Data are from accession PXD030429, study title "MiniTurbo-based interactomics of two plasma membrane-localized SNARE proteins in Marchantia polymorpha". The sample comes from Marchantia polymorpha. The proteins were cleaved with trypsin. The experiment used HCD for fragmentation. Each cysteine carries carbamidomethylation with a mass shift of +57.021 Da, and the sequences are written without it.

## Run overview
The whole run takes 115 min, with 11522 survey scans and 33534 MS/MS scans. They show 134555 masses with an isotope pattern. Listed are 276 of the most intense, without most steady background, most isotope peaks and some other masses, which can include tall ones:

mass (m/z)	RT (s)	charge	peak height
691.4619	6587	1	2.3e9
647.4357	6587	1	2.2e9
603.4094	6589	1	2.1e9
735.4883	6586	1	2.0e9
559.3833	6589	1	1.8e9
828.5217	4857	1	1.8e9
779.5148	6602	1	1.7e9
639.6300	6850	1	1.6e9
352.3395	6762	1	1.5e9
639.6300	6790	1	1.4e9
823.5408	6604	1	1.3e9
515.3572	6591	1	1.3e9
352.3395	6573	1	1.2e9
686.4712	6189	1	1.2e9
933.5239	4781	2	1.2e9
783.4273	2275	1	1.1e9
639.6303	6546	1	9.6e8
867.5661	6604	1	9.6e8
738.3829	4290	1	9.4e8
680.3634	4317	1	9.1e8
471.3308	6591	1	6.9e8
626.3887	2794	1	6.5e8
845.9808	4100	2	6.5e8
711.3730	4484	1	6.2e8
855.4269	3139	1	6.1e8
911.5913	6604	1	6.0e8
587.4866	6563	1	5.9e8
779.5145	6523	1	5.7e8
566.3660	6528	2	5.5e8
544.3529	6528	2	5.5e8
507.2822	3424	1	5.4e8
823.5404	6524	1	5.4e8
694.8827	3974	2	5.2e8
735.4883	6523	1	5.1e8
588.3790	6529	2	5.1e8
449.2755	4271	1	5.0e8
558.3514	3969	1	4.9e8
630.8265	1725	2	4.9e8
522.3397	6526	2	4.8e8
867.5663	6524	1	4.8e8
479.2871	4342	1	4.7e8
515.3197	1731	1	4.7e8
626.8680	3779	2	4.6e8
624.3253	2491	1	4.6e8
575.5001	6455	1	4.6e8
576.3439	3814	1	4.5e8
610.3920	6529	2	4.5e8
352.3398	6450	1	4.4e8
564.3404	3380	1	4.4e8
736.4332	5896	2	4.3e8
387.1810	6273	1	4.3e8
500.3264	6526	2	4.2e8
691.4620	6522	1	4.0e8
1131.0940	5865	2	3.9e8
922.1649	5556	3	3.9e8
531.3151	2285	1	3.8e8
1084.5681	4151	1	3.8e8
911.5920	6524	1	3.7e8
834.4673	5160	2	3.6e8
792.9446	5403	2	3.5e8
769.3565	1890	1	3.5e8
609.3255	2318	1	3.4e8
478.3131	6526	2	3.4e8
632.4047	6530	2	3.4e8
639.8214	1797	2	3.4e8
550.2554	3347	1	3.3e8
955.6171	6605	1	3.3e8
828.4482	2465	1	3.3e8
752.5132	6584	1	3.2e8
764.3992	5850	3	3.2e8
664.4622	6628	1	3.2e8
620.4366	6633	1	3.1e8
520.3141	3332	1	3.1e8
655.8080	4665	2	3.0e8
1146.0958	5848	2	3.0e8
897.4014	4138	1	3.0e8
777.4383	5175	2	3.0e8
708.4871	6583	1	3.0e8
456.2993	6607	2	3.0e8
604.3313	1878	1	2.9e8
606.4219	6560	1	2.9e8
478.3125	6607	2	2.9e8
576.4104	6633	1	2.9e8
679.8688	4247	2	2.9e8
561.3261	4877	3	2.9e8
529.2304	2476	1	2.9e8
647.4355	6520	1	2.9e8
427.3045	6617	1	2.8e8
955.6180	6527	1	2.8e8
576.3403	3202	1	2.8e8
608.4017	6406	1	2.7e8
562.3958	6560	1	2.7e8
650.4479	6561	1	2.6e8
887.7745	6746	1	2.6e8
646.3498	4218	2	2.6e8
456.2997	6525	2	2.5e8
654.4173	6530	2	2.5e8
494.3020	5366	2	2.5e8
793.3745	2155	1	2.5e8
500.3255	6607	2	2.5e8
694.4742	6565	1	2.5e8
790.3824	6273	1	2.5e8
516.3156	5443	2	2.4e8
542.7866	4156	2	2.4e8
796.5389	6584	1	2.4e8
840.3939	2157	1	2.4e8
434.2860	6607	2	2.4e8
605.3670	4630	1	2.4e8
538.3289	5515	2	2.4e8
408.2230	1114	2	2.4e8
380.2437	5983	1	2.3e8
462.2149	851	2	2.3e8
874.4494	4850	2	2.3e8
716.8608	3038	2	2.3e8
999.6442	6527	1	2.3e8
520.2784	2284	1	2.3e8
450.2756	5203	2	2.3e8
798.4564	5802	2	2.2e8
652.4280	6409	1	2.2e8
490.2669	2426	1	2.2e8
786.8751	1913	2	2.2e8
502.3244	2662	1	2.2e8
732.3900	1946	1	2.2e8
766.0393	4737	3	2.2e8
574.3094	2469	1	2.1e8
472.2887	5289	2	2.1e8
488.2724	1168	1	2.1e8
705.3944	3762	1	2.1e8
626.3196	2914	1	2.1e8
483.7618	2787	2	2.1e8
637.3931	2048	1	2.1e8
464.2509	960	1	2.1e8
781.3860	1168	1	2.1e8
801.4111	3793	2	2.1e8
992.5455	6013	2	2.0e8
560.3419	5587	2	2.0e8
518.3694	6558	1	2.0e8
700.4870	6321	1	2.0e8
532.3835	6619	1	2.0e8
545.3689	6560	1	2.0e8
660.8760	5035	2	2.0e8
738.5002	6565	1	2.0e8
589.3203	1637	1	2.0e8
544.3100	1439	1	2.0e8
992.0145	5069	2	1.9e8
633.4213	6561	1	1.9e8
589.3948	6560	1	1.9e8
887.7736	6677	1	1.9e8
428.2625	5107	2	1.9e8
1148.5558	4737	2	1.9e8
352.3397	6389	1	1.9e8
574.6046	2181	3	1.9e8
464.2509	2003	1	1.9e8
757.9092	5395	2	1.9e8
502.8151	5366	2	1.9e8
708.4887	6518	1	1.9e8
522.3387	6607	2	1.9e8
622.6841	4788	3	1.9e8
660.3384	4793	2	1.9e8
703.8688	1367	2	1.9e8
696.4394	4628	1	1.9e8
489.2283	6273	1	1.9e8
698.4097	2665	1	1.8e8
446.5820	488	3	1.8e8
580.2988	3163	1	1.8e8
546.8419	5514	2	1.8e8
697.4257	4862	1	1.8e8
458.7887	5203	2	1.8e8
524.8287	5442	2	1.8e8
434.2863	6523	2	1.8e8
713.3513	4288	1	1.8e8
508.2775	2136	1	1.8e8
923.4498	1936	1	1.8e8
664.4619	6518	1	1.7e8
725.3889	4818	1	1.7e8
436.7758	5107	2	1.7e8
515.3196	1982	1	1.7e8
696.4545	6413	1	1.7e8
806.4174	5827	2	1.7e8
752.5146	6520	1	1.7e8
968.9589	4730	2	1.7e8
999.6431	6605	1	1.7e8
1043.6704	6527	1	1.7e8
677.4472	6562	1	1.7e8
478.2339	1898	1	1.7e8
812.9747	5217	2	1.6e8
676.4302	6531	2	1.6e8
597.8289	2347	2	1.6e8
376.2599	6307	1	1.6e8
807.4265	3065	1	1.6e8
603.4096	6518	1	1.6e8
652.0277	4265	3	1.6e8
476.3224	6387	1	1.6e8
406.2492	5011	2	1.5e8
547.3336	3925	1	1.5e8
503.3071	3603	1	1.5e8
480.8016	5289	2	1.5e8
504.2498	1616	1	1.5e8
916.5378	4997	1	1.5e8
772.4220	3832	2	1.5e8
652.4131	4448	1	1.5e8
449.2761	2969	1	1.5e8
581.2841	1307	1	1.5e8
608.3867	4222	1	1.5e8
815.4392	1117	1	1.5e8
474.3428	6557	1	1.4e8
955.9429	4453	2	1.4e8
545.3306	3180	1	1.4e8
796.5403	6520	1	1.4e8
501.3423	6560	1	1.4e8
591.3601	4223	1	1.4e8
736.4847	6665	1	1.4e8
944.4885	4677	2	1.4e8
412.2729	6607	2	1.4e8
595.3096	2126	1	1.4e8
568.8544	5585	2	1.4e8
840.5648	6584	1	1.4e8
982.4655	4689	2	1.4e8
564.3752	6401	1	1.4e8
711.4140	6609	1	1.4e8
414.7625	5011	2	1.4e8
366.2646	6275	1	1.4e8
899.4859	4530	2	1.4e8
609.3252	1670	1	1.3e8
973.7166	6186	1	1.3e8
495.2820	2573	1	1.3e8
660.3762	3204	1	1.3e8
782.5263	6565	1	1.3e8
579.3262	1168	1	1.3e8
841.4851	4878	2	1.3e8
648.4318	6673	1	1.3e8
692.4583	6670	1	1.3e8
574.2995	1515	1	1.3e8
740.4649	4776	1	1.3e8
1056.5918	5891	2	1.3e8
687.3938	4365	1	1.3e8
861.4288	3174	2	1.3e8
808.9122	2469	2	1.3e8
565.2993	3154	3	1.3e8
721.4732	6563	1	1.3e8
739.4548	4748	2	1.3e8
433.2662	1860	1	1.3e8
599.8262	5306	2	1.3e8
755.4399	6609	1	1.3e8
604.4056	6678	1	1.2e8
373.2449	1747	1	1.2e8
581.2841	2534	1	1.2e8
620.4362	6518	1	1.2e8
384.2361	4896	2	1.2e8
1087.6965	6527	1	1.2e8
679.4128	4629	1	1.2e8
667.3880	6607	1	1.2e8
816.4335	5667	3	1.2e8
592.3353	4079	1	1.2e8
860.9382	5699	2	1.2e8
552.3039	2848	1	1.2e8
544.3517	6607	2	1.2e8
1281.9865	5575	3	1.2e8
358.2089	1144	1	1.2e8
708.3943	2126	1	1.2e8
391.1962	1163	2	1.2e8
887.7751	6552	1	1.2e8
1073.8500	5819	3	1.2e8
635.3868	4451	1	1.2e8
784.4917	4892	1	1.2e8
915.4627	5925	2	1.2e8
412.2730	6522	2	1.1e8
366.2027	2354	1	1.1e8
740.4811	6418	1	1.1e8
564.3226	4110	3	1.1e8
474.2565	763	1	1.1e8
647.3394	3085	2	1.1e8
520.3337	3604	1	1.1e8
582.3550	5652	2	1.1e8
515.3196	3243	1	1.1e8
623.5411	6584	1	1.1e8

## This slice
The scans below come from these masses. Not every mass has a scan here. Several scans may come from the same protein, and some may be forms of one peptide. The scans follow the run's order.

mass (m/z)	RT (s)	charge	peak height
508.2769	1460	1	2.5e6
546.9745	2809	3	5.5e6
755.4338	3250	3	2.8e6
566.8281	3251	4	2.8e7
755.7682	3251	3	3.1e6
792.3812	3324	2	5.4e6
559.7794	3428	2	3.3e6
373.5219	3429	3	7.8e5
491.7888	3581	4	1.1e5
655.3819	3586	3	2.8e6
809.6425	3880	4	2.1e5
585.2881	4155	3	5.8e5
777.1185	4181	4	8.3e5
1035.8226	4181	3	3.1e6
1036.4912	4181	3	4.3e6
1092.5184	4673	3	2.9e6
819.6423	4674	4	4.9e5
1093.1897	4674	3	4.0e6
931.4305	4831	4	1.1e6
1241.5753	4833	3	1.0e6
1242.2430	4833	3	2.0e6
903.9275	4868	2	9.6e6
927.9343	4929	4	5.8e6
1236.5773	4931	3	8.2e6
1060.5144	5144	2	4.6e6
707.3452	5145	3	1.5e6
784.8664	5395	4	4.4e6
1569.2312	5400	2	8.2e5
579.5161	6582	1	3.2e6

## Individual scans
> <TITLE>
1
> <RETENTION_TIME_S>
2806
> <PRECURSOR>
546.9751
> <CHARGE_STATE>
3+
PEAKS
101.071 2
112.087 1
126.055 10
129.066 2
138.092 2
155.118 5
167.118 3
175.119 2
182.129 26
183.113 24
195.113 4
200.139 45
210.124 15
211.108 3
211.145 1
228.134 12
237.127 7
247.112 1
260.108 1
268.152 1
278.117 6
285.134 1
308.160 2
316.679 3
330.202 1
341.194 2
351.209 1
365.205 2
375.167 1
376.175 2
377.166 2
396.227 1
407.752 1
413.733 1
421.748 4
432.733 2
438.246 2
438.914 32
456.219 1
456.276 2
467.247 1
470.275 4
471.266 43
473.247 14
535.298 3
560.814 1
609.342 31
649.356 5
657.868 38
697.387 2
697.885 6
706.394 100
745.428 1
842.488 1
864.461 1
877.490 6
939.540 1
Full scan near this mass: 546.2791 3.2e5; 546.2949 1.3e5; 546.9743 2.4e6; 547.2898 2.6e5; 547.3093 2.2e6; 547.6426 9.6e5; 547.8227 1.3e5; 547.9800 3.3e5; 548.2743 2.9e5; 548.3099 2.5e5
Interpreted peaks: y1 (175.119), y5 (473.247), y5 2+ (237.127), y9 (877.490), y11 2+ (560.814), y12 2+ (609.342), y13 2+ (657.868), y13 3+ (438.914), y14 2+ (706.394), y14 3+ (471.266), b2 (228.134), y5-NH3 (456.219), y13-NH3 2+ (649.356), y14-H2O 2+ (697.387), y14-NH3 2+ (697.885), b2-H2O (210.124), b2-NH3 (211.108), b3-NH3 (308.160), a1 (101.071), a2 (200.139), internal PP-CO (167.118), internal PP (195.113), internal PI (211.145), internal PSR (341.194), internal PPSR (438.246), internal PPPSR (535.298), R-NH3 immonium (112.087)
Peptide call: QVPPPSRPPPIPGSGR (0.90)
Source protein: J domain-containing protein (AXG93_2189s1230, A0A176WQV3)

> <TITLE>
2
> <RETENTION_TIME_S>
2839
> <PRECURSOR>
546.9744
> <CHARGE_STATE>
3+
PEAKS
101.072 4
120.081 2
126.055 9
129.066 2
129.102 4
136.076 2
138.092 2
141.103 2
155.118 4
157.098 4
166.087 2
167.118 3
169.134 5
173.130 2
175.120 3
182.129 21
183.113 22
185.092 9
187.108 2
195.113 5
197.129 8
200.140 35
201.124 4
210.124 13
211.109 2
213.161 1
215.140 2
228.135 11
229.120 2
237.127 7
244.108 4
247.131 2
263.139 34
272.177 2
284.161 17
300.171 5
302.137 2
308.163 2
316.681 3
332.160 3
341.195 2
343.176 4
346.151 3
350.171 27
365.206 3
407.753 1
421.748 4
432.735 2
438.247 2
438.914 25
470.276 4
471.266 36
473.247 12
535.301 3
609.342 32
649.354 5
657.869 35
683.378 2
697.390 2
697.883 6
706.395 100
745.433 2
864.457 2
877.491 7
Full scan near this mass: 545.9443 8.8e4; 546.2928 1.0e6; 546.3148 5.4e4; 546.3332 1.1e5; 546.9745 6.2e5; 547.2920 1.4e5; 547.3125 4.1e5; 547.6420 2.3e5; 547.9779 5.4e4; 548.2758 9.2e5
The same precursor as scan 1. The peaks in common include that scan's y5, y5 2+, y9, y12 2+, y13 2+, y13 3+, y14 2+ and y14 3+.
Interpreted peaks: y1 (175.120), y5 (473.247), y5 2+ (237.127), y7 (683.378), y9 (877.491), y12 2+ (609.342), y13 2+ (657.869), y13 3+ (438.914), y14 2+ (706.395), y14 3+ (471.266), b2 (228.135), y13-NH3 2+ (649.354), y14-H2O 2+ (697.390), y14-NH3 2+ (697.883), b2-H2O (210.124), b2-NH3 (211.109), b3-NH3 (308.163), a1 (101.072), a2 (200.140), internal PS-CO (157.098), internal PP-CO (167.118), internal VP-CO (169.134), internal PS (185.092), internal PP (195.113), internal VP (197.129), internal PSR (341.195), internal PPSR (438.247), internal PPPSR (535.301)
Peptide call: QVPPPSRPPPIPGSGR (0.90)
Source protein: J domain-containing protein (AXG93_2189s1230, A0A176WQV3)

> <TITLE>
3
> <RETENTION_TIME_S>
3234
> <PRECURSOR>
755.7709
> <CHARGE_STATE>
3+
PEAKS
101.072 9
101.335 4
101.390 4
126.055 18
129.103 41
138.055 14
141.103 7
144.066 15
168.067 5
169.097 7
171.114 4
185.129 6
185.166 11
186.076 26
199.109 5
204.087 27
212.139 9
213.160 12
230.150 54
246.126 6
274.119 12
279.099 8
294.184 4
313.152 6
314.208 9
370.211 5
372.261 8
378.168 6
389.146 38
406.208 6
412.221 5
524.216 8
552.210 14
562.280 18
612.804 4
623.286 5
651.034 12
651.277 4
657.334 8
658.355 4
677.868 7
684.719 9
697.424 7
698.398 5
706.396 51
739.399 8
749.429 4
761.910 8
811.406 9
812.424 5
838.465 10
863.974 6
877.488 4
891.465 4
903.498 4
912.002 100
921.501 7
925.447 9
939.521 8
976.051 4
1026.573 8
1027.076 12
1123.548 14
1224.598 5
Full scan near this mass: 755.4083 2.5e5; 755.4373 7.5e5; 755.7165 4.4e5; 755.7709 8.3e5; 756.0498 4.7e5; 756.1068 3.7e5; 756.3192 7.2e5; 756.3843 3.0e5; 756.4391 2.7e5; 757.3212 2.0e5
Interpreted peaks: y9 (877.488), y14 2+ (706.396), y18 2+ (912.002), y19 2+ (976.051), y19 3+ (651.034), y20 2+ (1026.573), y20 3+ (684.719), b2 (213.160), b3 (314.208), a2 (185.166), precursor-H2O 3+ (749.429), internal VPP (294.184), internal PSQ (313.152), internal PSQV (412.221), Q immonium (101.072), y20 2+ M+1 (1027.076)
Peptide call: LVTKPSQVPPPSRPPPIPGSGR with an M+1 precursor (0.60)
Source protein: J domain-containing protein (AXG93_2189s1230, A0A176WQV3), if the peptide is right

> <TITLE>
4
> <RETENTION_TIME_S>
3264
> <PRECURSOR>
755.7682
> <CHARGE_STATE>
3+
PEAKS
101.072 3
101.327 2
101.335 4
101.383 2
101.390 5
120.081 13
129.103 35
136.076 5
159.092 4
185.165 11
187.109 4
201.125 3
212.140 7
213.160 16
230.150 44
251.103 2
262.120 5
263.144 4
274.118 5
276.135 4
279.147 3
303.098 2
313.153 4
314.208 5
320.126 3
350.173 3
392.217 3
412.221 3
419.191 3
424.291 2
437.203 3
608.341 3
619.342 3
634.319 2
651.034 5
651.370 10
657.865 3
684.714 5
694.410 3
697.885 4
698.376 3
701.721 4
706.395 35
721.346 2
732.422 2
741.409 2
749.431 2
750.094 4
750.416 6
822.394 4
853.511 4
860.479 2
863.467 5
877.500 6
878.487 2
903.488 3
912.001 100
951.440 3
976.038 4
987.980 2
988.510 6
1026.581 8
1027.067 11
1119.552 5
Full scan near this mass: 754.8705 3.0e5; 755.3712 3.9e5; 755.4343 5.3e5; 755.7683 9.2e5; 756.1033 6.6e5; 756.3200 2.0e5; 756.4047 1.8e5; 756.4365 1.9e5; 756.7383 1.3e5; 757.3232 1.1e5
Interpreted peaks: y9 (877.500), y13 2+ (657.865), y14 2+ (706.395), y17 2+ (863.467), y18 2+ (912.001), y19 2+ (976.038), y19 3+ (651.034), y20 2+ (1026.581), y20 3+ (684.714), b2 (213.160), b3 (314.208), b8 (853.511), b13 2+ (694.410), y9-NH3 (860.479), y14-NH3 2+ (697.885), y18-NH3 2+ (903.488), b4-H2O (424.291), a2 (185.165), precursor-H2O 3+ (749.431), internal VT (201.125), internal TK-H2O (212.140), internal TK (230.150), internal PSQ (313.153), internal PSQV (412.221), Q immonium (101.072), y19 3+ M+1 (651.370)
Peptide call: LVTKPSQVPPPSRPPPIPGSGR with an M+1 precursor (0.90)
Source protein: J domain-containing protein (AXG93_2189s1230, A0A176WQV3)

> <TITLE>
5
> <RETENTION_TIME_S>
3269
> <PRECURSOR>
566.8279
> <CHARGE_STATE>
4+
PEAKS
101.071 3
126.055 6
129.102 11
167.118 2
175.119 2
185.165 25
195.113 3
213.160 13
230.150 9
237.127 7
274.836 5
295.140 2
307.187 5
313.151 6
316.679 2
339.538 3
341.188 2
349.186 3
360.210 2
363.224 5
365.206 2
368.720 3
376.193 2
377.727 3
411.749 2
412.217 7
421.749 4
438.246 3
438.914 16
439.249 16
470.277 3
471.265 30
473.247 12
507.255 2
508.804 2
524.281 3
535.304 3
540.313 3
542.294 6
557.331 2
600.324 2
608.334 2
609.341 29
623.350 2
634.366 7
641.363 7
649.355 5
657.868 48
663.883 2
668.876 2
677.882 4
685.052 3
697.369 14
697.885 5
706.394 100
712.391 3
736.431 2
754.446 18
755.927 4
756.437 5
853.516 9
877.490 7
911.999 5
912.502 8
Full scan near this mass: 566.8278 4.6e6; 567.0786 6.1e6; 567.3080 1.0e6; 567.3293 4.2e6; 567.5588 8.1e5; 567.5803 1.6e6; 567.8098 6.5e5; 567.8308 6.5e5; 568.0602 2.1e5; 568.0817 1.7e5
Against scan 1, the neutral mass is about 625.38 Da heavier. Shared peaks include scan 1's y5, y5 2+, y9, y12 2+, y13 2+, y13 3+, y14 2+ and y14 3+. Moved by the same mass: that scan's b2 to 853.516 (b8 here).
Interpreted peaks: y1 (175.119), y4 (376.193), y5 (473.247), y5 2+ (237.127), y9 (877.490), y9 2+ (439.249), y12 2+ (609.341), y13 2+ (657.868), y13 3+ (438.914), y14 2+ (706.394), y14 3+ (471.265), y15 2+ (755.927), y18 2+ (911.999), y18 3+ (608.334), b2 (213.160), b7 (754.446), b7 2+ (377.727), b8 (853.516), y13-NH3 2+ (649.355), y14-NH3 2+ (697.885), b7-H2O (736.431), b7-H2O 2+ (368.720), a2 (185.165), internal PP-CO (167.118), internal PP (195.113), internal TK (230.150), internal PSQ-H2O (295.140), internal PSQ (313.151), internal PSQV (412.217), internal PPSR (438.246), Q immonium (101.071), y18 2+ M+1 (912.502)
Peptide call: LVTKPSQVPPPSRPPPIPGSGR (0.90)
Source protein: J domain-containing protein (AXG93_2189s1230, A0A176WQV3)

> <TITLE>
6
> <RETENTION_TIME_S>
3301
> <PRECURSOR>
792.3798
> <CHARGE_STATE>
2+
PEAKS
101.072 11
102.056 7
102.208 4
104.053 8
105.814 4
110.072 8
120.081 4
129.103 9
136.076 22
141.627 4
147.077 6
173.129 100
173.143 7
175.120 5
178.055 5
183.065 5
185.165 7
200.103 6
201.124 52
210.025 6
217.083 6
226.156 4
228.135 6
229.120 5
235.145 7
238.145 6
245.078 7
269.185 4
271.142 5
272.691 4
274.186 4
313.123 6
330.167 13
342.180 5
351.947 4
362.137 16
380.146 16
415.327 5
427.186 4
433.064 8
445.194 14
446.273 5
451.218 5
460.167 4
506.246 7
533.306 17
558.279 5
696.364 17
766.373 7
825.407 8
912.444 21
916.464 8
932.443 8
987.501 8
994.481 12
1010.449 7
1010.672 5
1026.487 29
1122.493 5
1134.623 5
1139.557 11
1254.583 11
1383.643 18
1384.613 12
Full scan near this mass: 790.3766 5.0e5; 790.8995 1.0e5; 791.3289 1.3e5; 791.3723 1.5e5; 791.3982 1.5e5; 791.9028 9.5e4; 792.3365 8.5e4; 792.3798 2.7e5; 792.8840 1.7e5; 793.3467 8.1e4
Interpreted peaks: y1 (175.120), y4 (446.273), y5 (533.306), y6 (696.364), y7 (825.407), y8 (912.444), y9 (1026.487), y10 (1139.557), y11 (1254.583), y12 (1383.643), b2 (201.124), b3 (330.167), b4 (445.194), b5 (558.279), b4-H2O (427.186), a2 (173.129), internal SE (217.083), internal LN (228.135), internal VE (229.120), internal ED (245.078), internal SEY-H2O (362.137), internal SEY (380.146), E immonium (102.056), Y immonium (136.076)
Peptide call: TVEDLNSEYSTGIR (0.99)
Source protein: J domain-containing protein (AXG93_2189s1230, A0A176WQV3)

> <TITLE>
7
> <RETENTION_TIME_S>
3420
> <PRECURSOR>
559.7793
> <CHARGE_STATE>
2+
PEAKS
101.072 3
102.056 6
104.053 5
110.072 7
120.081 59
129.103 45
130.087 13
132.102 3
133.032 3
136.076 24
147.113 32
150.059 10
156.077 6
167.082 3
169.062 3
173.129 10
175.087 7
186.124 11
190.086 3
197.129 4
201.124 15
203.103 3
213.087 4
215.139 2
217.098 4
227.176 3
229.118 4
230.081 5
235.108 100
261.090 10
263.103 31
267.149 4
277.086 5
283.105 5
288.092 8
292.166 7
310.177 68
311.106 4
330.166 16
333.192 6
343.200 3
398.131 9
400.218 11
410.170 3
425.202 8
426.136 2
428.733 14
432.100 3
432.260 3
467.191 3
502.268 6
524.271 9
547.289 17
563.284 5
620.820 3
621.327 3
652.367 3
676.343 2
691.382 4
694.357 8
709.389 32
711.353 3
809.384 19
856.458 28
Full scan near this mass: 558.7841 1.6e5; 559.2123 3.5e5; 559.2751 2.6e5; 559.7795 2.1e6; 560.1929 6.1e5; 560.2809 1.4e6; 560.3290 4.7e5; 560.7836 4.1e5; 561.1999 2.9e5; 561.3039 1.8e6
Interpreted peaks: y1 (147.113), y2 (310.177), y3 (425.202), y4 (524.271), y5 (652.367), y6 (709.389), y7 (856.458), y7 2+ (428.733), y8 2+ (502.268), b2 (263.103), b3 (410.170), b4 (467.191), b6 (694.357), b7 (809.384), y1-H2O (129.103), y1-NH3 (130.087), y2-H2O (292.166), y6-H2O (691.382), b6-H2O (676.343), a2 (235.108), internal GK (186.124), internal FGK (333.192), internal KVD (343.200), internal GKVD (400.218), internal FGKV (432.260), F immonium (120.081), Y immonium (136.076)
Peptide call: DFFGKVDYK (0.99)
Source protein: J domain-containing protein (AXG93_2189s1230, A0A176WQV3)

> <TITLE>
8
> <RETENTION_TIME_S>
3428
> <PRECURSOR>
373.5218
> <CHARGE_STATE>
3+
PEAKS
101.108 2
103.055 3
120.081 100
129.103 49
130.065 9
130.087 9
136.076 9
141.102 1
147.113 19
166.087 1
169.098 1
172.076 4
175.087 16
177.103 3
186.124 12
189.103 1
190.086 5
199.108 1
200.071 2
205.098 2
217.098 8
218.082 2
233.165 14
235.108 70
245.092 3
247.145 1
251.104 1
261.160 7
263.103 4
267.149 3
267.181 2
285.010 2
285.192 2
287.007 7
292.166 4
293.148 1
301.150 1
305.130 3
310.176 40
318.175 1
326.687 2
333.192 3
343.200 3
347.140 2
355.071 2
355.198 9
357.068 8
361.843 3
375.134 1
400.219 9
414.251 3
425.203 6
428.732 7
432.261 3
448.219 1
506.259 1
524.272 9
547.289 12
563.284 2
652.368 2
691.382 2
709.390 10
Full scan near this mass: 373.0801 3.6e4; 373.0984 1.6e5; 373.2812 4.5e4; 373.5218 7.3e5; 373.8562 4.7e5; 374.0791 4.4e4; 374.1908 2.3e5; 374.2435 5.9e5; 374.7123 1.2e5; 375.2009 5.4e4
The same neutral mass as scan 7, in a different charge state and at about the same time. The peaks in common include scan 7's b2, y1, y2, y3, y4, y5, y6 and y7 2+.
Interpreted peaks: y1 (147.113), y2 (310.176), y3 (425.203), y4 (524.272), y5 (652.368), y5 2+ (326.687), y6 (709.390), y6 2+ (355.198), y7 2+ (428.732), b2 (263.103), y1-H2O (129.103), y1-NH3 (130.087), y2-H2O (292.166), y2-NH3 (293.148), y4-H2O (506.259), y5-NH3 2+ (318.175), y6-H2O (691.382), b2-H2O (245.092), a2 (235.108), internal FG-CO (177.103), internal GK (186.124), internal FG (205.098), internal GKV (285.192), internal FGK (333.192), internal KVD (343.200), internal GKVD (400.219), internal FGKV (432.261), K immonium (101.108), F immonium (120.081), Y immonium (136.076)
Peptide call: DFFGKVDYK (0.99)
Source protein: J domain-containing protein (AXG93_2189s1230, A0A176WQV3)

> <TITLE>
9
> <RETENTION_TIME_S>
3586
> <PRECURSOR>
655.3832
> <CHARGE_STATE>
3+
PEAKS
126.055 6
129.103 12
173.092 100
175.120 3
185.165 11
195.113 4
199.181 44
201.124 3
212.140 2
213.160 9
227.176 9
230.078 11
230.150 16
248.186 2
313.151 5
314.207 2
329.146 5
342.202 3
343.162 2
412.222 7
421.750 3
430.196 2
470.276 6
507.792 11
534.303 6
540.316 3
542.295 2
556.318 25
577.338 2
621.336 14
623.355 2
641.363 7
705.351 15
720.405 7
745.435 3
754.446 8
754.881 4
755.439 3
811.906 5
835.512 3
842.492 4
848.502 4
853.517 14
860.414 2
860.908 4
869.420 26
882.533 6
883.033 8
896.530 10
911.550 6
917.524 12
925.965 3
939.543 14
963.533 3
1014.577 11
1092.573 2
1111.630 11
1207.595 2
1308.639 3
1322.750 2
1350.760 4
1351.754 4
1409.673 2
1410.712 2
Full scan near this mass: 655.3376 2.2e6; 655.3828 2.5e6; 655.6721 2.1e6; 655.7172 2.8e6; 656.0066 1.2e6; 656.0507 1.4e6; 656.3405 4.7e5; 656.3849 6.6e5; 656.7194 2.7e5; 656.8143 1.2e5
Relative to scan 5, this peptide measures about 300.15 Da lighter. Recurring here: that scan's b2, b7 and b8. Moved by the same mass, divided by the ion's charge: that scan's y5 to 173.092 (y2 here), y9 to 577.338 (y6 here), y13 2+ to 507.792 (y10 2+ here), y14 2+ to 556.318 (y11 2+ here).
Interpreted peaks: y2 (173.092), y6 (577.338), y9 (917.524), y10 (1014.577), y10 2+ (507.792), y11 (1111.630), y11 2+ (556.318), b2 (213.160), b3 (314.207), b7 (754.446), b8 (853.517), b17 2+ (896.530), b8-H2O (835.512), a2 (185.165), internal PP (195.113), internal VT (201.124), internal TK-H2O (212.140), internal TK (230.150), internal PSQ (313.151), internal PSQV (412.222)
Peptide call: LVTKPSQVPPPSRPPPIPG (0.90)
Source protein: J domain-containing protein (AXG93_2189s1230, A0A176WQV3)

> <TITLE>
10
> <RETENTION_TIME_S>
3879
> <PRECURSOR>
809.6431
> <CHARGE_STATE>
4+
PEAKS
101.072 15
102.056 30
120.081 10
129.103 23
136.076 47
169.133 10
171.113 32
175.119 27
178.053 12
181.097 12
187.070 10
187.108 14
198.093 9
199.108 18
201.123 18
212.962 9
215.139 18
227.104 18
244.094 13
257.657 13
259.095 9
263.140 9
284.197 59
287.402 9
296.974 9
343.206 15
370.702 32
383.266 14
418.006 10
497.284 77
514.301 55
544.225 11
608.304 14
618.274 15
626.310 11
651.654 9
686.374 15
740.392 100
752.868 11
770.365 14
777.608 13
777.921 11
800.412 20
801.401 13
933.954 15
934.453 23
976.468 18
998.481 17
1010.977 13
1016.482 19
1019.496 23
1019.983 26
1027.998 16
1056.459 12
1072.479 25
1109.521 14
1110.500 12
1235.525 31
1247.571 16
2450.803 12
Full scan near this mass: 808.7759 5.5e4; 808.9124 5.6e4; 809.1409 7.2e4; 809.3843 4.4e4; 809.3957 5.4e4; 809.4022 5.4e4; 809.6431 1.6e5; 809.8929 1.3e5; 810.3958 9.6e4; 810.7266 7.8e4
Interpreted peaks: y1 (175.119), y4 (514.301), y4 2+ (257.657), y6 (740.392), y6 2+ (370.702), y8 (998.481), y16 2+ (933.954), y18 2+ (1027.998), y19 2+ (1109.521), b6 (686.374), b7 (800.412), b9 (1016.482), b16 3+ (608.304), b18 2+ (1019.496), b22 2+ (1247.571), y5-NH3 (626.310), b18-NH3 2+ (1010.977), Q immonium (101.072), E immonium (102.056), Y immonium (136.076), y16 2+ M+1 (934.453)
Peptide call: KTVEDLNSEYSTGIREQSPTEEPEPLER with an M+2 precursor (0.80); or KTVEDLN(deam)SEYSTGIREQSPTEEPEPLER with an M+1 precursor (0.10)
The 1 Da shift has two readings: isotope or deamidation.
Source protein: J domain-containing protein (AXG93_2189s1230, A0A176WQV3)

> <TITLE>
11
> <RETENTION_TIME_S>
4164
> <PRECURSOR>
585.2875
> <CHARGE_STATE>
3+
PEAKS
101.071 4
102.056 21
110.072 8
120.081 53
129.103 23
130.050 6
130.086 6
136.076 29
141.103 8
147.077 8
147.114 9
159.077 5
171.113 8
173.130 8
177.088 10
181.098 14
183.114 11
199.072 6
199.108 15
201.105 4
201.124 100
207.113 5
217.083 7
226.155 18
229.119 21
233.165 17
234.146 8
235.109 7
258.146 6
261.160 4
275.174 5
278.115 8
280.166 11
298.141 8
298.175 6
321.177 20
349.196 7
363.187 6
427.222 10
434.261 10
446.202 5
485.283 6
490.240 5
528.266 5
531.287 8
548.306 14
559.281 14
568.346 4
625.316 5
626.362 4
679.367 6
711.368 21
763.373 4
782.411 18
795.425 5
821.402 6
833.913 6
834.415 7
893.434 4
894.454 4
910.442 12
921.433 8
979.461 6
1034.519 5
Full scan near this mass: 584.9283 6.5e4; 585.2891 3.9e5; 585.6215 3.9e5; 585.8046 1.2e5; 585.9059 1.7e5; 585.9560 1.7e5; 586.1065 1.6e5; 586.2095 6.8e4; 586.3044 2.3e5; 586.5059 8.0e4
Interpreted peaks: y1 (147.114), y2 (234.146), y3 (321.177), y4 (434.261), y5 (548.306), y6 (711.368), y7 (782.411), y14 2+ (763.373), b2 (229.119), b4 (427.222), y1-H2O (129.103), y1-NH3 (130.086), y5-NH3 (531.287), y8-H2O (893.434), a2 (201.124), a3 (298.175), internal PT-CO (171.113), internal PT-H2O (181.098), internal SE-H2O (199.072), internal PT (199.108), internal AY-CO (207.113), internal SE (217.083), internal AY (235.109), internal YN (278.115), internal PTVET (528.266), E immonium (102.056), Y immonium (136.076)
Peptide call: DLPTVETSEAYNISSK (0.99)
Source protein: J domain-containing protein (AXG93_2189s1230, A0A176WQV3)

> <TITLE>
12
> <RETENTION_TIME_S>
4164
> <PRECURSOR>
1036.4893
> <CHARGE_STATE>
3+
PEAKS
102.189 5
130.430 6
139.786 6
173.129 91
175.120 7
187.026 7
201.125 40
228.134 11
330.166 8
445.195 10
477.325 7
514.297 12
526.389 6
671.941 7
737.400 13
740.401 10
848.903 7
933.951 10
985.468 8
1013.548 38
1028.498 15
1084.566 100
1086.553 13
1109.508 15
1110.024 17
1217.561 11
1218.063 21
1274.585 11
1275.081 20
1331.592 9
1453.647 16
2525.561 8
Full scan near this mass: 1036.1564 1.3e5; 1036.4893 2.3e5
Interpreted peaks: y1 (175.120), y4 (514.297), y6 (740.401), y18 2+ (1028.498), y19 2+ (1110.024), y21 2+ (1218.063), y22 2+ (1275.081), y25 2+ (1453.647), b2 (201.125), b3 (330.166), b4 (445.195), a2 (173.129), internal LN (228.134)
Peptide call: TVEDLNSEYSTGIREQ(deam)SPTEEPEPLER with an M+1 precursor (0.90)
Source protein: J domain-containing protein (AXG93_2189s1230, A0A176WQV3)

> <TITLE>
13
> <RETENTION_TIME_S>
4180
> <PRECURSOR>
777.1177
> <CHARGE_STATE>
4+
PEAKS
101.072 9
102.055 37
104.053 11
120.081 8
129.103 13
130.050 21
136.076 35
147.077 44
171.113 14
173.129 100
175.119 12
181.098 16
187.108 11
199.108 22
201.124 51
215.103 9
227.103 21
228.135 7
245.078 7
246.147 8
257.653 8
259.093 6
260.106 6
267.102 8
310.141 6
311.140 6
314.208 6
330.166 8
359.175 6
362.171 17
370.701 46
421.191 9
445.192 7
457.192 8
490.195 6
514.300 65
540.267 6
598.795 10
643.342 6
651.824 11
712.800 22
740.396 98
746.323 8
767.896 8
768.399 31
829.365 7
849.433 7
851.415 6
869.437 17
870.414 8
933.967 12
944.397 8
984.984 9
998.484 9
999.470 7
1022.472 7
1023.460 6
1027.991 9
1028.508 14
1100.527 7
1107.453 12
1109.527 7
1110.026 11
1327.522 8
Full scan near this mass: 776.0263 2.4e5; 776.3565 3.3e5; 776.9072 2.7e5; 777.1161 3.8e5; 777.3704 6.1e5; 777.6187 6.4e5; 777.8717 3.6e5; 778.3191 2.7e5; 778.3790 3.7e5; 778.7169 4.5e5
Relative to scan 6, the neutral mass is about 1521.70 Da heavier. Shared peaks include scan 6's b2, b3, b4 and y1.
Interpreted peaks: y1 (175.119), y4 (514.300), y4 2+ (257.653), y5 (643.342), y6 (740.396), y6 2+ (370.701), y7 (869.437), y8 (998.484), y10 2+ (598.795), y16 2+ (933.967), y19 2+ (1109.527), b2 (201.124), b3 (330.166), b4 (445.192), y19-H2O 2+ (1100.527), b5-H2O (540.267), a2 (173.129), internal GI (171.113), internal PT-H2O (181.098), internal PT (199.108), internal EP (227.103), internal LN (228.135), internal ED (245.078), internal EE (259.093), internal PTEE (457.192), Q immonium (101.072), E immonium (102.055), Y immonium (136.076), y19 2+ M+1 (1110.026)
Peptide call: TVEDLNSEYSTGIREQSPTEEPEPLER (0.99)
Source protein: J domain-containing protein (AXG93_2189s1230, A0A176WQV3)

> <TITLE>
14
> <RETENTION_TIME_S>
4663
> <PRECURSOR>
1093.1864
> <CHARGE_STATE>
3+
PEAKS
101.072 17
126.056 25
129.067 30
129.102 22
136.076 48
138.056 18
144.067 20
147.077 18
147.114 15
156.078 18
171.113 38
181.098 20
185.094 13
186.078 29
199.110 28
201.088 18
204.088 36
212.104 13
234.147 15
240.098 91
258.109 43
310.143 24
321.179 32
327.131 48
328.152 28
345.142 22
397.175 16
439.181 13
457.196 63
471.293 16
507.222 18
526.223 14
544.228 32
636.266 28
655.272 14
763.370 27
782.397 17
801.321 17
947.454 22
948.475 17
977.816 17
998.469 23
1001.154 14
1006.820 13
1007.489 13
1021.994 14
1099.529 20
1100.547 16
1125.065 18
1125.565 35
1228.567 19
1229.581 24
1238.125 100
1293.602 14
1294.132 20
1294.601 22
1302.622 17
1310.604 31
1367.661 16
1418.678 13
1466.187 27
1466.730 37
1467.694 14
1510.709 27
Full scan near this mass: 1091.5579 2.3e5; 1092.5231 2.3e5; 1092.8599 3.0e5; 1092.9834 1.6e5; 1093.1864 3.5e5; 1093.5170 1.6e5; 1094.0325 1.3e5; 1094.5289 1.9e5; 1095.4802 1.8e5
Interpreted peaks: y1 (147.114), y2 (234.147), y3 (321.179), y7 (782.397), y9 (998.469), y10 (1099.529), y11 (1228.567), y14 2+ (763.370), y20 2+ (1125.065), y22 2+ (1238.125), y23 2+ (1302.622), y26 2+ (1466.187), y27 3+ (1006.820), b2 (258.109), b3 (345.142), b7 (801.321), y1-H2O (129.102), y12-NH3 (1310.604), y22-NH3 2+ (1229.581), y23-NH3 2+ (1294.132), b2-H2O (240.098), b3-H2O (327.131), b5-NH3 (526.223), internal EA (201.088), internal PTE (328.152), internal PTEE (457.196), Q immonium (101.072), Y immonium (136.076), y20 2+ M+1 (1125.565)
Peptide call: EQSPTEEPEPLERDLPTVETSEAYNISSK with an M+2 precursor (0.90)
Source protein: J domain-containing protein (AXG93_2189s1230, A0A176WQV3)

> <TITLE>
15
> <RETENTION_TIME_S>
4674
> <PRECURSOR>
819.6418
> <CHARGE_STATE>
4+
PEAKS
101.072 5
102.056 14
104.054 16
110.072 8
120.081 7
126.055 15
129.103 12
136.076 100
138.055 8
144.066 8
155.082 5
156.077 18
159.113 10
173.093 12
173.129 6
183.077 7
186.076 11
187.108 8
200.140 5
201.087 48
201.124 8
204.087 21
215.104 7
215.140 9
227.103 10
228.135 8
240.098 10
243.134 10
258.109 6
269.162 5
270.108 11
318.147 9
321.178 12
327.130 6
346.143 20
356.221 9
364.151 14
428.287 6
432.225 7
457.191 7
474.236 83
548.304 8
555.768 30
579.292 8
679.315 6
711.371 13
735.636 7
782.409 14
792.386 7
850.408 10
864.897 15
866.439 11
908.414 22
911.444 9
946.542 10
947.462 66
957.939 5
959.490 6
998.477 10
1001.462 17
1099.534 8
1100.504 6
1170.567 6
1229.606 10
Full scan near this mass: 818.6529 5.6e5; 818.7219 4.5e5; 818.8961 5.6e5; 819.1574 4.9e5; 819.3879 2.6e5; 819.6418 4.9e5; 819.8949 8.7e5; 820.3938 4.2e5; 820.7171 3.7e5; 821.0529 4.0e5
Compared with scan 11, this peptide measures about 1521.70 Da heavier. The peaks in common include scan 11's y3, y5, y6 and y7.
Interpreted peaks: y3 (321.178), y5 (548.304), y6 (711.371), y7 (782.409), y8 (911.444), y9 (998.477), y10 (1099.534), b2 (258.109), y1-H2O (129.103), y22-NH3 2+ (1229.606), b2-H2O (240.098), b3-H2O (327.130), a1 (102.056), internal EAY-H2O (346.143), internal EAY (364.151), internal PTEE (457.191), Q immonium (101.072), Y immonium (136.076)
Peptide call: EQSPTEEPEPLERDLPTVETSEAYNISSK (0.90)
Source protein: J domain-containing protein (AXG93_2189s1230, A0A176WQV3)

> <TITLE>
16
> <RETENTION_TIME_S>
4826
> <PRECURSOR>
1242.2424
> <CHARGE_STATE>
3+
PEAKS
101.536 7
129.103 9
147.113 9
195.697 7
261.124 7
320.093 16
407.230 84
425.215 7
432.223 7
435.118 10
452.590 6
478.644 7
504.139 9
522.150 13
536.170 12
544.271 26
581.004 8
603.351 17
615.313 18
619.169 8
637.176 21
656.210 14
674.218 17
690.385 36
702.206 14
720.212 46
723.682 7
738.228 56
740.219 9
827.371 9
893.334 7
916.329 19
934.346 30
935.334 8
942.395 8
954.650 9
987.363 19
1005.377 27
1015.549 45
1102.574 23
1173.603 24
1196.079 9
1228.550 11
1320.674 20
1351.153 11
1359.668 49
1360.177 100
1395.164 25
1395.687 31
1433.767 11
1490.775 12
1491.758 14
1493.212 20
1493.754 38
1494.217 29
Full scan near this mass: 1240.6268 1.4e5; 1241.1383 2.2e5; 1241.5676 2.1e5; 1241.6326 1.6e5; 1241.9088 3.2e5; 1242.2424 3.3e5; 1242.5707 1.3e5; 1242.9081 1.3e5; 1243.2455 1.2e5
Interpreted peaks: y1 (147.113), y3 (407.230), y5 (603.351), y6 (690.385), y9 (1015.549), y10 (1102.574), y11 (1173.603), y12 (1320.674), y13 (1433.767), y14 (1490.775), y27 2+ (1359.668), y28 2+ (1395.164), b5 (522.150), b6 (637.176), b7 (738.228), b9 (934.346), b10 (1005.377), y1-H2O (129.103), y27-NH3 2+ (1351.153), b5-H2O (504.139), b6-H2O (619.169), b7-H2O (720.212), b9-H2O (916.329), b10-H2O (987.363), internal PY (261.124), internal DGM(ox) (320.093), internal DDGM(ox) (435.118), internal PGSSSK (544.271), y27 2+ M+1 (1360.177)
Peptide call: SDDGM(ox)DTPVAPGSSSKPADDSQAGLFASPLDSPVPYK with an M+2 precursor (0.85)
Source protein: J domain-containing protein (AXG93_2189s1230, A0A176WQV3)

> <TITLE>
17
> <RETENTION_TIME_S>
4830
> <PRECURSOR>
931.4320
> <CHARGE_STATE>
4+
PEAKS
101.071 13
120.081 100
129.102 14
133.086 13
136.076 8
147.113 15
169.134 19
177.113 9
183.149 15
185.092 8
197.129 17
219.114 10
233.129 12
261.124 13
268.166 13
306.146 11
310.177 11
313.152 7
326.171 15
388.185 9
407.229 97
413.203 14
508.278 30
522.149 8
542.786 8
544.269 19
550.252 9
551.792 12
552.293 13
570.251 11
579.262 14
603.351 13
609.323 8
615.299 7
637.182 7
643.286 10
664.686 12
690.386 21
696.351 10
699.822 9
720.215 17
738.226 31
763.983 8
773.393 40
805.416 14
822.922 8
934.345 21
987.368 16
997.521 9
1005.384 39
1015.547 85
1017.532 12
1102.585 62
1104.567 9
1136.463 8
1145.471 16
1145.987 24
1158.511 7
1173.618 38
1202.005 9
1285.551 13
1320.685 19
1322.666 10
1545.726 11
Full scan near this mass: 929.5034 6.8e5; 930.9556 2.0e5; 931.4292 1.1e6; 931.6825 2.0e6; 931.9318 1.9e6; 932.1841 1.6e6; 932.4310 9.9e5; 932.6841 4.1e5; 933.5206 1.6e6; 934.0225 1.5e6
Interpreted peaks: y1 (147.113), y2 (310.177), y3 (407.229), y5 (603.351), y6 (690.386), y7 (805.416), y9 (1015.547), y9 2+ (508.278), y10 (1102.585), y10 2+ (551.792), y11 (1173.618), y12 (1320.685), b5 (522.149), b6 (637.182), b7 (738.226), b9 (934.345), b10 (1005.384), b24 2+ (1145.471), b25 2+ (1202.005), y1-H2O (129.102), y10-H2O 2+ (542.786), b7-H2O (720.215), b10-H2O (987.368), b24-H2O 2+ (1136.463), internal PV-CO (169.134), internal SP (185.092), internal PV (197.129), internal FA (219.114), internal PY-CO (233.129), internal PY (261.124), internal PVA (268.166), internal FAS (306.146), internal APGS (313.152), internal PLD (326.171), internal DTPV (413.203), internal PLDSPV (609.323), Q immonium (101.071), F immonium (120.081), Y immonium (136.076), y10 2+ M+1 (552.293)
Peptide call: SDDGM(ox)DTPVAPGSSSKPADDSQAGLFASPLDSPVPYK (0.90)
Source protein: J domain-containing protein (AXG93_2189s1230, A0A176WQV3)

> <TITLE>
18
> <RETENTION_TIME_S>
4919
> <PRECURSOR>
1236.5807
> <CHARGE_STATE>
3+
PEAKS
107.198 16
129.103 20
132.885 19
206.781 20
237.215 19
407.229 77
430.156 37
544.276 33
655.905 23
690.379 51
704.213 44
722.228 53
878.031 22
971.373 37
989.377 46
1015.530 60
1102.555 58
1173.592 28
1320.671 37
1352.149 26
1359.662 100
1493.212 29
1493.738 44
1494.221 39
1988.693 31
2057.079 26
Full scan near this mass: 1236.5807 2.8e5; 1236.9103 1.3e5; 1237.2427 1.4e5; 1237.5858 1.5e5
Interpreted peaks: y3 (407.229), y6 (690.379), y9 (1015.530), y10 (1102.555), y11 (1173.592), y12 (1320.671), y27 2+ (1359.662), y30 2+ (1493.212), b7 (722.228), b10 (989.377), y1-H2O (129.103), b7-H2O (704.213), b10-H2O (971.373)
Peptide call: SDDGMDTPVAPGSSSKPADDSQAGLFASPLDSPVPYK with an M+1 precursor (0.60)
Source protein: J domain-containing protein (AXG93_2189s1230, A0A176WQV3), if the peptide is right

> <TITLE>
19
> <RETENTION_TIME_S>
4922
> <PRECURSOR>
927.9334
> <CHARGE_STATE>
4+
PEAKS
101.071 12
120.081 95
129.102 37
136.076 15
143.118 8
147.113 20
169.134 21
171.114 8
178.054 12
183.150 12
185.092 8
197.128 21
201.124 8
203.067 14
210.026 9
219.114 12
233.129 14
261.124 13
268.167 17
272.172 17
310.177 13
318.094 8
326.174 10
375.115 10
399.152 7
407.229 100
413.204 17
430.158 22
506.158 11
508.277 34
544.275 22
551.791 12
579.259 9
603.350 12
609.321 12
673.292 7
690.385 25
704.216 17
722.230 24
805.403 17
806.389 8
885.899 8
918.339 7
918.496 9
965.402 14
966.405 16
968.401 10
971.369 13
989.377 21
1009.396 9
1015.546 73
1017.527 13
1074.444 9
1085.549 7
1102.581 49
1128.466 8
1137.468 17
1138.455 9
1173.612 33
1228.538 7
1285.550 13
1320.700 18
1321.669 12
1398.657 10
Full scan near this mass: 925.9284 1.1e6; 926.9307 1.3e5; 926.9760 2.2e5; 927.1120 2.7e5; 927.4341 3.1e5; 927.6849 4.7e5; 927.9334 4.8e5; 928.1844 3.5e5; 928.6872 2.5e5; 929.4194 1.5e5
Interpreted peaks: y1 (147.113), y2 (310.177), y3 (407.229), y5 (603.350), y6 (690.385), y7 (805.403), y8 (918.496), y9 (1015.546), y9 2+ (508.277), y10 (1102.581), y10 2+ (551.791), y11 (1173.612), y12 (1320.700), b2 (203.067), b3 (318.094), b4 (375.115), b5 (506.158), b7 (722.230), b9 (918.339), b10 (989.377), b24 2+ (1137.468), y1-H2O (129.102), y10-NH3 (1085.549), b7-H2O (704.216), b10-H2O (971.369), b24-H2O 2+ (1128.466), internal VA-CO (143.118), internal PV-CO (169.134), internal VA (171.114), internal SP (185.092), internal PV (197.128), internal FA (219.114), internal PY-CO (233.129), internal PY (261.124), internal PVA (268.167), internal PLD (326.174), internal PADD (399.152), internal DTPV (413.204), internal PGSSSK (544.275), internal PLDSPV (609.321), Q immonium (101.071), F immonium (120.081), Y immonium (136.076)
Peptide call: SDDGMDTPVAPGSSSKPADDSQAGLFASPLDSPVPYK with an M+2 precursor (0.98)
Source protein: J domain-containing protein (AXG93_2189s1230, A0A176WQV3)

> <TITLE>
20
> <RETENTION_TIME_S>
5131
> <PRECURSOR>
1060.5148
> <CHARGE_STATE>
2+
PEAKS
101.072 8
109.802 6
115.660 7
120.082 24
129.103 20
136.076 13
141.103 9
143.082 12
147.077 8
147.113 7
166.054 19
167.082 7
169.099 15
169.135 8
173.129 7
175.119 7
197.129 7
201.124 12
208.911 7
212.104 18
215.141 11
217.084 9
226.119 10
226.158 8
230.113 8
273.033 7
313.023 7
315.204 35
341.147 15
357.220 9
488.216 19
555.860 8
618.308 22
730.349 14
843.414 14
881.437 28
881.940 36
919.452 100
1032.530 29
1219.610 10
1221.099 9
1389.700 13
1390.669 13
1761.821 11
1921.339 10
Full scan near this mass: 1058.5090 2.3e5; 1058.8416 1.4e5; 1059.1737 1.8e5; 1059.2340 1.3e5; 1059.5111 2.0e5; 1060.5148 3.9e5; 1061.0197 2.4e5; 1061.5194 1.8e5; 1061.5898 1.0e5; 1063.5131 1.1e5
Interpreted peaks: y1 (147.113), y3 (315.204), y6 (618.308), y9 (919.452), y10 (1032.530), y13 (1389.700), y17 2+ (881.437), b2 (143.082), b3 (230.113), y1-H2O (129.103), y2-NH3 (201.124), b3-H2O (212.104), b4-H2O (341.147), internal PA-CO (141.103), internal PA (169.099), internal SE (217.084), internal PAG (226.119), internal PAGFD (488.216), F immonium (120.082), y17 2+ M+1 (881.940)
Peptide call: AASEPAGFDELLPGFSSEPAK (0.90)
Source protein: J domain-containing protein (AXG93_2189s1230, A0A176WQV3)

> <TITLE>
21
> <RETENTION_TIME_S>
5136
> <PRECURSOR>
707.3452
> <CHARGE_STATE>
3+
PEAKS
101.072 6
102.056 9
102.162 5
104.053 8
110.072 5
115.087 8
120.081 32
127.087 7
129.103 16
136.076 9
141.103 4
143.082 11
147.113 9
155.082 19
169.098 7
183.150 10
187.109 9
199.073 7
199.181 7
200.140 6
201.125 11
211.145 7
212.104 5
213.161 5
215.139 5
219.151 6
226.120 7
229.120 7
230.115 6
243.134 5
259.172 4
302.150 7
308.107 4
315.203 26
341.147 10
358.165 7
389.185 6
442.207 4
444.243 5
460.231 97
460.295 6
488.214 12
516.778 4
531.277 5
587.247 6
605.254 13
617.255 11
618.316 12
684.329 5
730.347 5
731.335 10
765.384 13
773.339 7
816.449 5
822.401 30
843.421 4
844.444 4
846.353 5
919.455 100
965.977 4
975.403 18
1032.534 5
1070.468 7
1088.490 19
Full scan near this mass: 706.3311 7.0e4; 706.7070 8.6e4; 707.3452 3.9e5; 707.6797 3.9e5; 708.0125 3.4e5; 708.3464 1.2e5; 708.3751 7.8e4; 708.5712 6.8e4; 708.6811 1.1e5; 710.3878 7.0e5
Same neutral mass as scan 20, in a different charge state and at about the same time. Recurring here: that scan's b2, b3, y1, y3, y6, y9 and y10.
Interpreted peaks: y1 (147.113), y3 (315.203), y4 (444.243), y5 (531.277), y6 (618.316), y7 (765.384), y8 (822.401), y9 (919.455), y9 2+ (460.231), y10 (1032.534), y10 2+ (516.778), b2 (143.082), b3 (230.115), b8 (731.335), b9 (846.353), b10 (975.403), b11 (1088.490), y1-H2O (129.103), y2-H2O (200.140), y2-NH3 (201.125), b3-H2O (212.104), b4-H2O (341.147), b11-H2O (1070.468), a2 (115.087), internal PG-CO (127.087), internal PA-CO (141.103), internal PG (155.082), internal PA (169.098), internal LP-CO (183.150), internal LP (211.145), internal EL-CO (215.139), internal PAG (226.120), internal EL (243.134), internal PGF (302.150), internal PGFS (389.185), internal PAGFD (488.214), internal PGFSSE (605.254), internal PAGFDE (617.255), E immonium (102.056), F immonium (120.081)
Peptide call: AASEPAGFDELLPGFSSEPAK (0.99)
Source protein: J domain-containing protein (AXG93_2189s1230, A0A176WQV3)

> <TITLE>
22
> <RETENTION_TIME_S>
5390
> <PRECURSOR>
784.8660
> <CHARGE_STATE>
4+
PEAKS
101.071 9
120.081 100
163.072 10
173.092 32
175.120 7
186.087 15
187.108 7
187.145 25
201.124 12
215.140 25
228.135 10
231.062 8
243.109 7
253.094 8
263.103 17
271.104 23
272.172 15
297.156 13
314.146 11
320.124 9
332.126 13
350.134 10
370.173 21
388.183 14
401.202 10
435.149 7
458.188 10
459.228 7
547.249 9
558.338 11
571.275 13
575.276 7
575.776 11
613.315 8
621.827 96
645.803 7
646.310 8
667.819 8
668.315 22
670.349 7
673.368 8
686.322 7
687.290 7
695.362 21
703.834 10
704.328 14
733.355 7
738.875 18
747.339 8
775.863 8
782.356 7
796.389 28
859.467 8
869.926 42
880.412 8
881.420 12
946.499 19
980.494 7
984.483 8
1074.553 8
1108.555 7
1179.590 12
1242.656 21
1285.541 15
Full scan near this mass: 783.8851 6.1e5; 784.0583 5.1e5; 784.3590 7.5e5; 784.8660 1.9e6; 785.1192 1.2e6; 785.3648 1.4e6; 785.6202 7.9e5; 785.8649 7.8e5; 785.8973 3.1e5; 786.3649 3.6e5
Interpreted peaks: y1 (175.120), y2 (272.172), y5 (558.338), y6 (673.368), y8 (859.467), y9 (946.499), y10 (1074.553), y12 (1242.656), y12 2+ (621.827), y13 2+ (695.362), y14 2+ (738.875), y15 2+ (796.389), y16 2+ (869.926), b2 (187.108), b4 (388.183), b8 (704.328), b13 (1285.541), y12-NH3 2+ (613.315), b4-H2O (370.173), b8-H2O (686.322), b8-NH3 (687.290), internal FD (263.103), internal PAQ (297.156), internal FDG (320.124), internal FDS-H2O (332.126), internal FDS (350.134), internal DGFD (435.149), Q immonium (101.071), F immonium (120.081)
Peptide call: VSSNTSGAFDGFDIFDSFPAQSSVDASKPR (0.99)
Source protein: J domain-containing protein (AXG93_2189s1230, A0A176WQV3)

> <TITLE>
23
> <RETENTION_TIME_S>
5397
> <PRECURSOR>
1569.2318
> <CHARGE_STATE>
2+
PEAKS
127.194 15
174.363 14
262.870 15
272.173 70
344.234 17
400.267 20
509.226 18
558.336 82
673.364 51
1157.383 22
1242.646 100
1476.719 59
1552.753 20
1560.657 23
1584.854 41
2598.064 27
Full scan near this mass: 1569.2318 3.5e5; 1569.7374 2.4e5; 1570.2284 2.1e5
Interpreted peaks: y2 (272.173), y3 (400.267), y5 (558.336), y6 (673.364), y12 (1242.646)
Peptide call: VSSNTSGAFDGFDIFDSFPAQSSVDASKPR with an M+1 precursor (0.60)
Source protein: J domain-containing protein (AXG93_2189s1230, A0A176WQV3), if the peptide is right

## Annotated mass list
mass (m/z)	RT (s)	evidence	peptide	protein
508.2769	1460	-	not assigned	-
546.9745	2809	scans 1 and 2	QVPPPSRPPPIPGSGR	J domain-containing protein (A0A176WQV3)
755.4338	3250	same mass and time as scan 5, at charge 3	LVTKPSQVPPPSRPPPIPGSGR	J domain-containing protein (A0A176WQV3)
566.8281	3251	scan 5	LVTKPSQVPPPSRPPPIPGSGR	J domain-containing protein (A0A176WQV3)
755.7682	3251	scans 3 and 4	LVTKPSQVPPPSRPPPIPGSGR with an M+1 precursor	J domain-containing protein (A0A176WQV3)
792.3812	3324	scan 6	TVEDLNSEYSTGIR	J domain-containing protein (A0A176WQV3)
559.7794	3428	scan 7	DFFGKVDYK	J domain-containing protein (A0A176WQV3)
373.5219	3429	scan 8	DFFGKVDYK	J domain-containing protein (A0A176WQV3)
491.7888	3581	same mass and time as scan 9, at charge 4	LVTKPSQVPPPSRPPPIPG	J domain-containing protein (A0A176WQV3)
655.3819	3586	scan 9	LVTKPSQVPPPSRPPPIPG	J domain-containing protein (A0A176WQV3)
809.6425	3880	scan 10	KTVEDLNSEYSTGIREQSPTEEPEPLER with an M+2 precursor (uncertain)	J domain-containing protein (A0A176WQV3)
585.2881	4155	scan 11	DLPTVETSEAYNISSK	J domain-containing protein (A0A176WQV3)
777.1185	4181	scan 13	TVEDLNSEYSTGIREQSPTEEPEPLER	J domain-containing protein (A0A176WQV3)
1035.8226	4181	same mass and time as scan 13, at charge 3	TVEDLNSEYSTGIREQSPTEEPEPLER	J domain-containing protein (A0A176WQV3)
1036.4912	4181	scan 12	TVEDLNSEYSTGIREQ(deam)SPTEEPEPLER with an M+1 precursor	J domain-containing protein (A0A176WQV3)
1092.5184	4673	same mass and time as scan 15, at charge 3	EQSPTEEPEPLERDLPTVETSEAYNISSK	J domain-containing protein (A0A176WQV3)
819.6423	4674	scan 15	EQSPTEEPEPLERDLPTVETSEAYNISSK	J domain-containing protein (A0A176WQV3)
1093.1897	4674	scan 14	EQSPTEEPEPLERDLPTVETSEAYNISSK with an M+2 precursor	J domain-containing protein (A0A176WQV3)
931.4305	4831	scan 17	SDDGM(ox)DTPVAPGSSSKPADDSQAGLFASPLDSPVPYK	J domain-containing protein (A0A176WQV3)
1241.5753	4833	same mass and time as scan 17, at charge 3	SDDGM(ox)DTPVAPGSSSKPADDSQAGLFASPLDSPVPYK	J domain-containing protein (A0A176WQV3)
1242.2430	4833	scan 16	SDDGM(ox)DTPVAPGSSSKPADDSQAGLFASPLDSPVPYK with an M+2 precursor	J domain-containing protein (A0A176WQV3)
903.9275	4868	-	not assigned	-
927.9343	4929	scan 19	SDDGMDTPVAPGSSSKPADDSQAGLFASPLDSPVPYK with an M+2 precursor	J domain-containing protein (A0A176WQV3)
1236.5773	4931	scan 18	SDDGMDTPVAPGSSSKPADDSQAGLFASPLDSPVPYK with an M+1 precursor (uncertain)	J domain-containing protein (A0A176WQV3), if the peptide is right
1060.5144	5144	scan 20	AASEPAGFDELLPGFSSEPAK	J domain-containing protein (A0A176WQV3)
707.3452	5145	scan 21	AASEPAGFDELLPGFSSEPAK	J domain-containing protein (A0A176WQV3)
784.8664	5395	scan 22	VSSNTSGAFDGFDIFDSFPAQSSVDASKPR	J domain-containing protein (A0A176WQV3)
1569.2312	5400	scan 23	VSSNTSGAFDGFDIFDSFPAQSSVDASKPR with an M+1 precursor (uncertain)	J domain-containing protein (A0A176WQV3), if the peptide is right
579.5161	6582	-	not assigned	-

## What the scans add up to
- Scans 1, 2, 4, 5, 6, 7, 8, 9, 10, 11, 12, 13, 14, 15, 16, 17, 19, 20, 21 and 22: 12 peptides of J domain-containing protein (AXG93_2189s1230, A0A176WQV3). These scans cover residues 193-213, 275-304, 316-359, 368-404, 427-448 and 503-511 of its 949 residues. Scans 3, 18 and 23 may belong here too.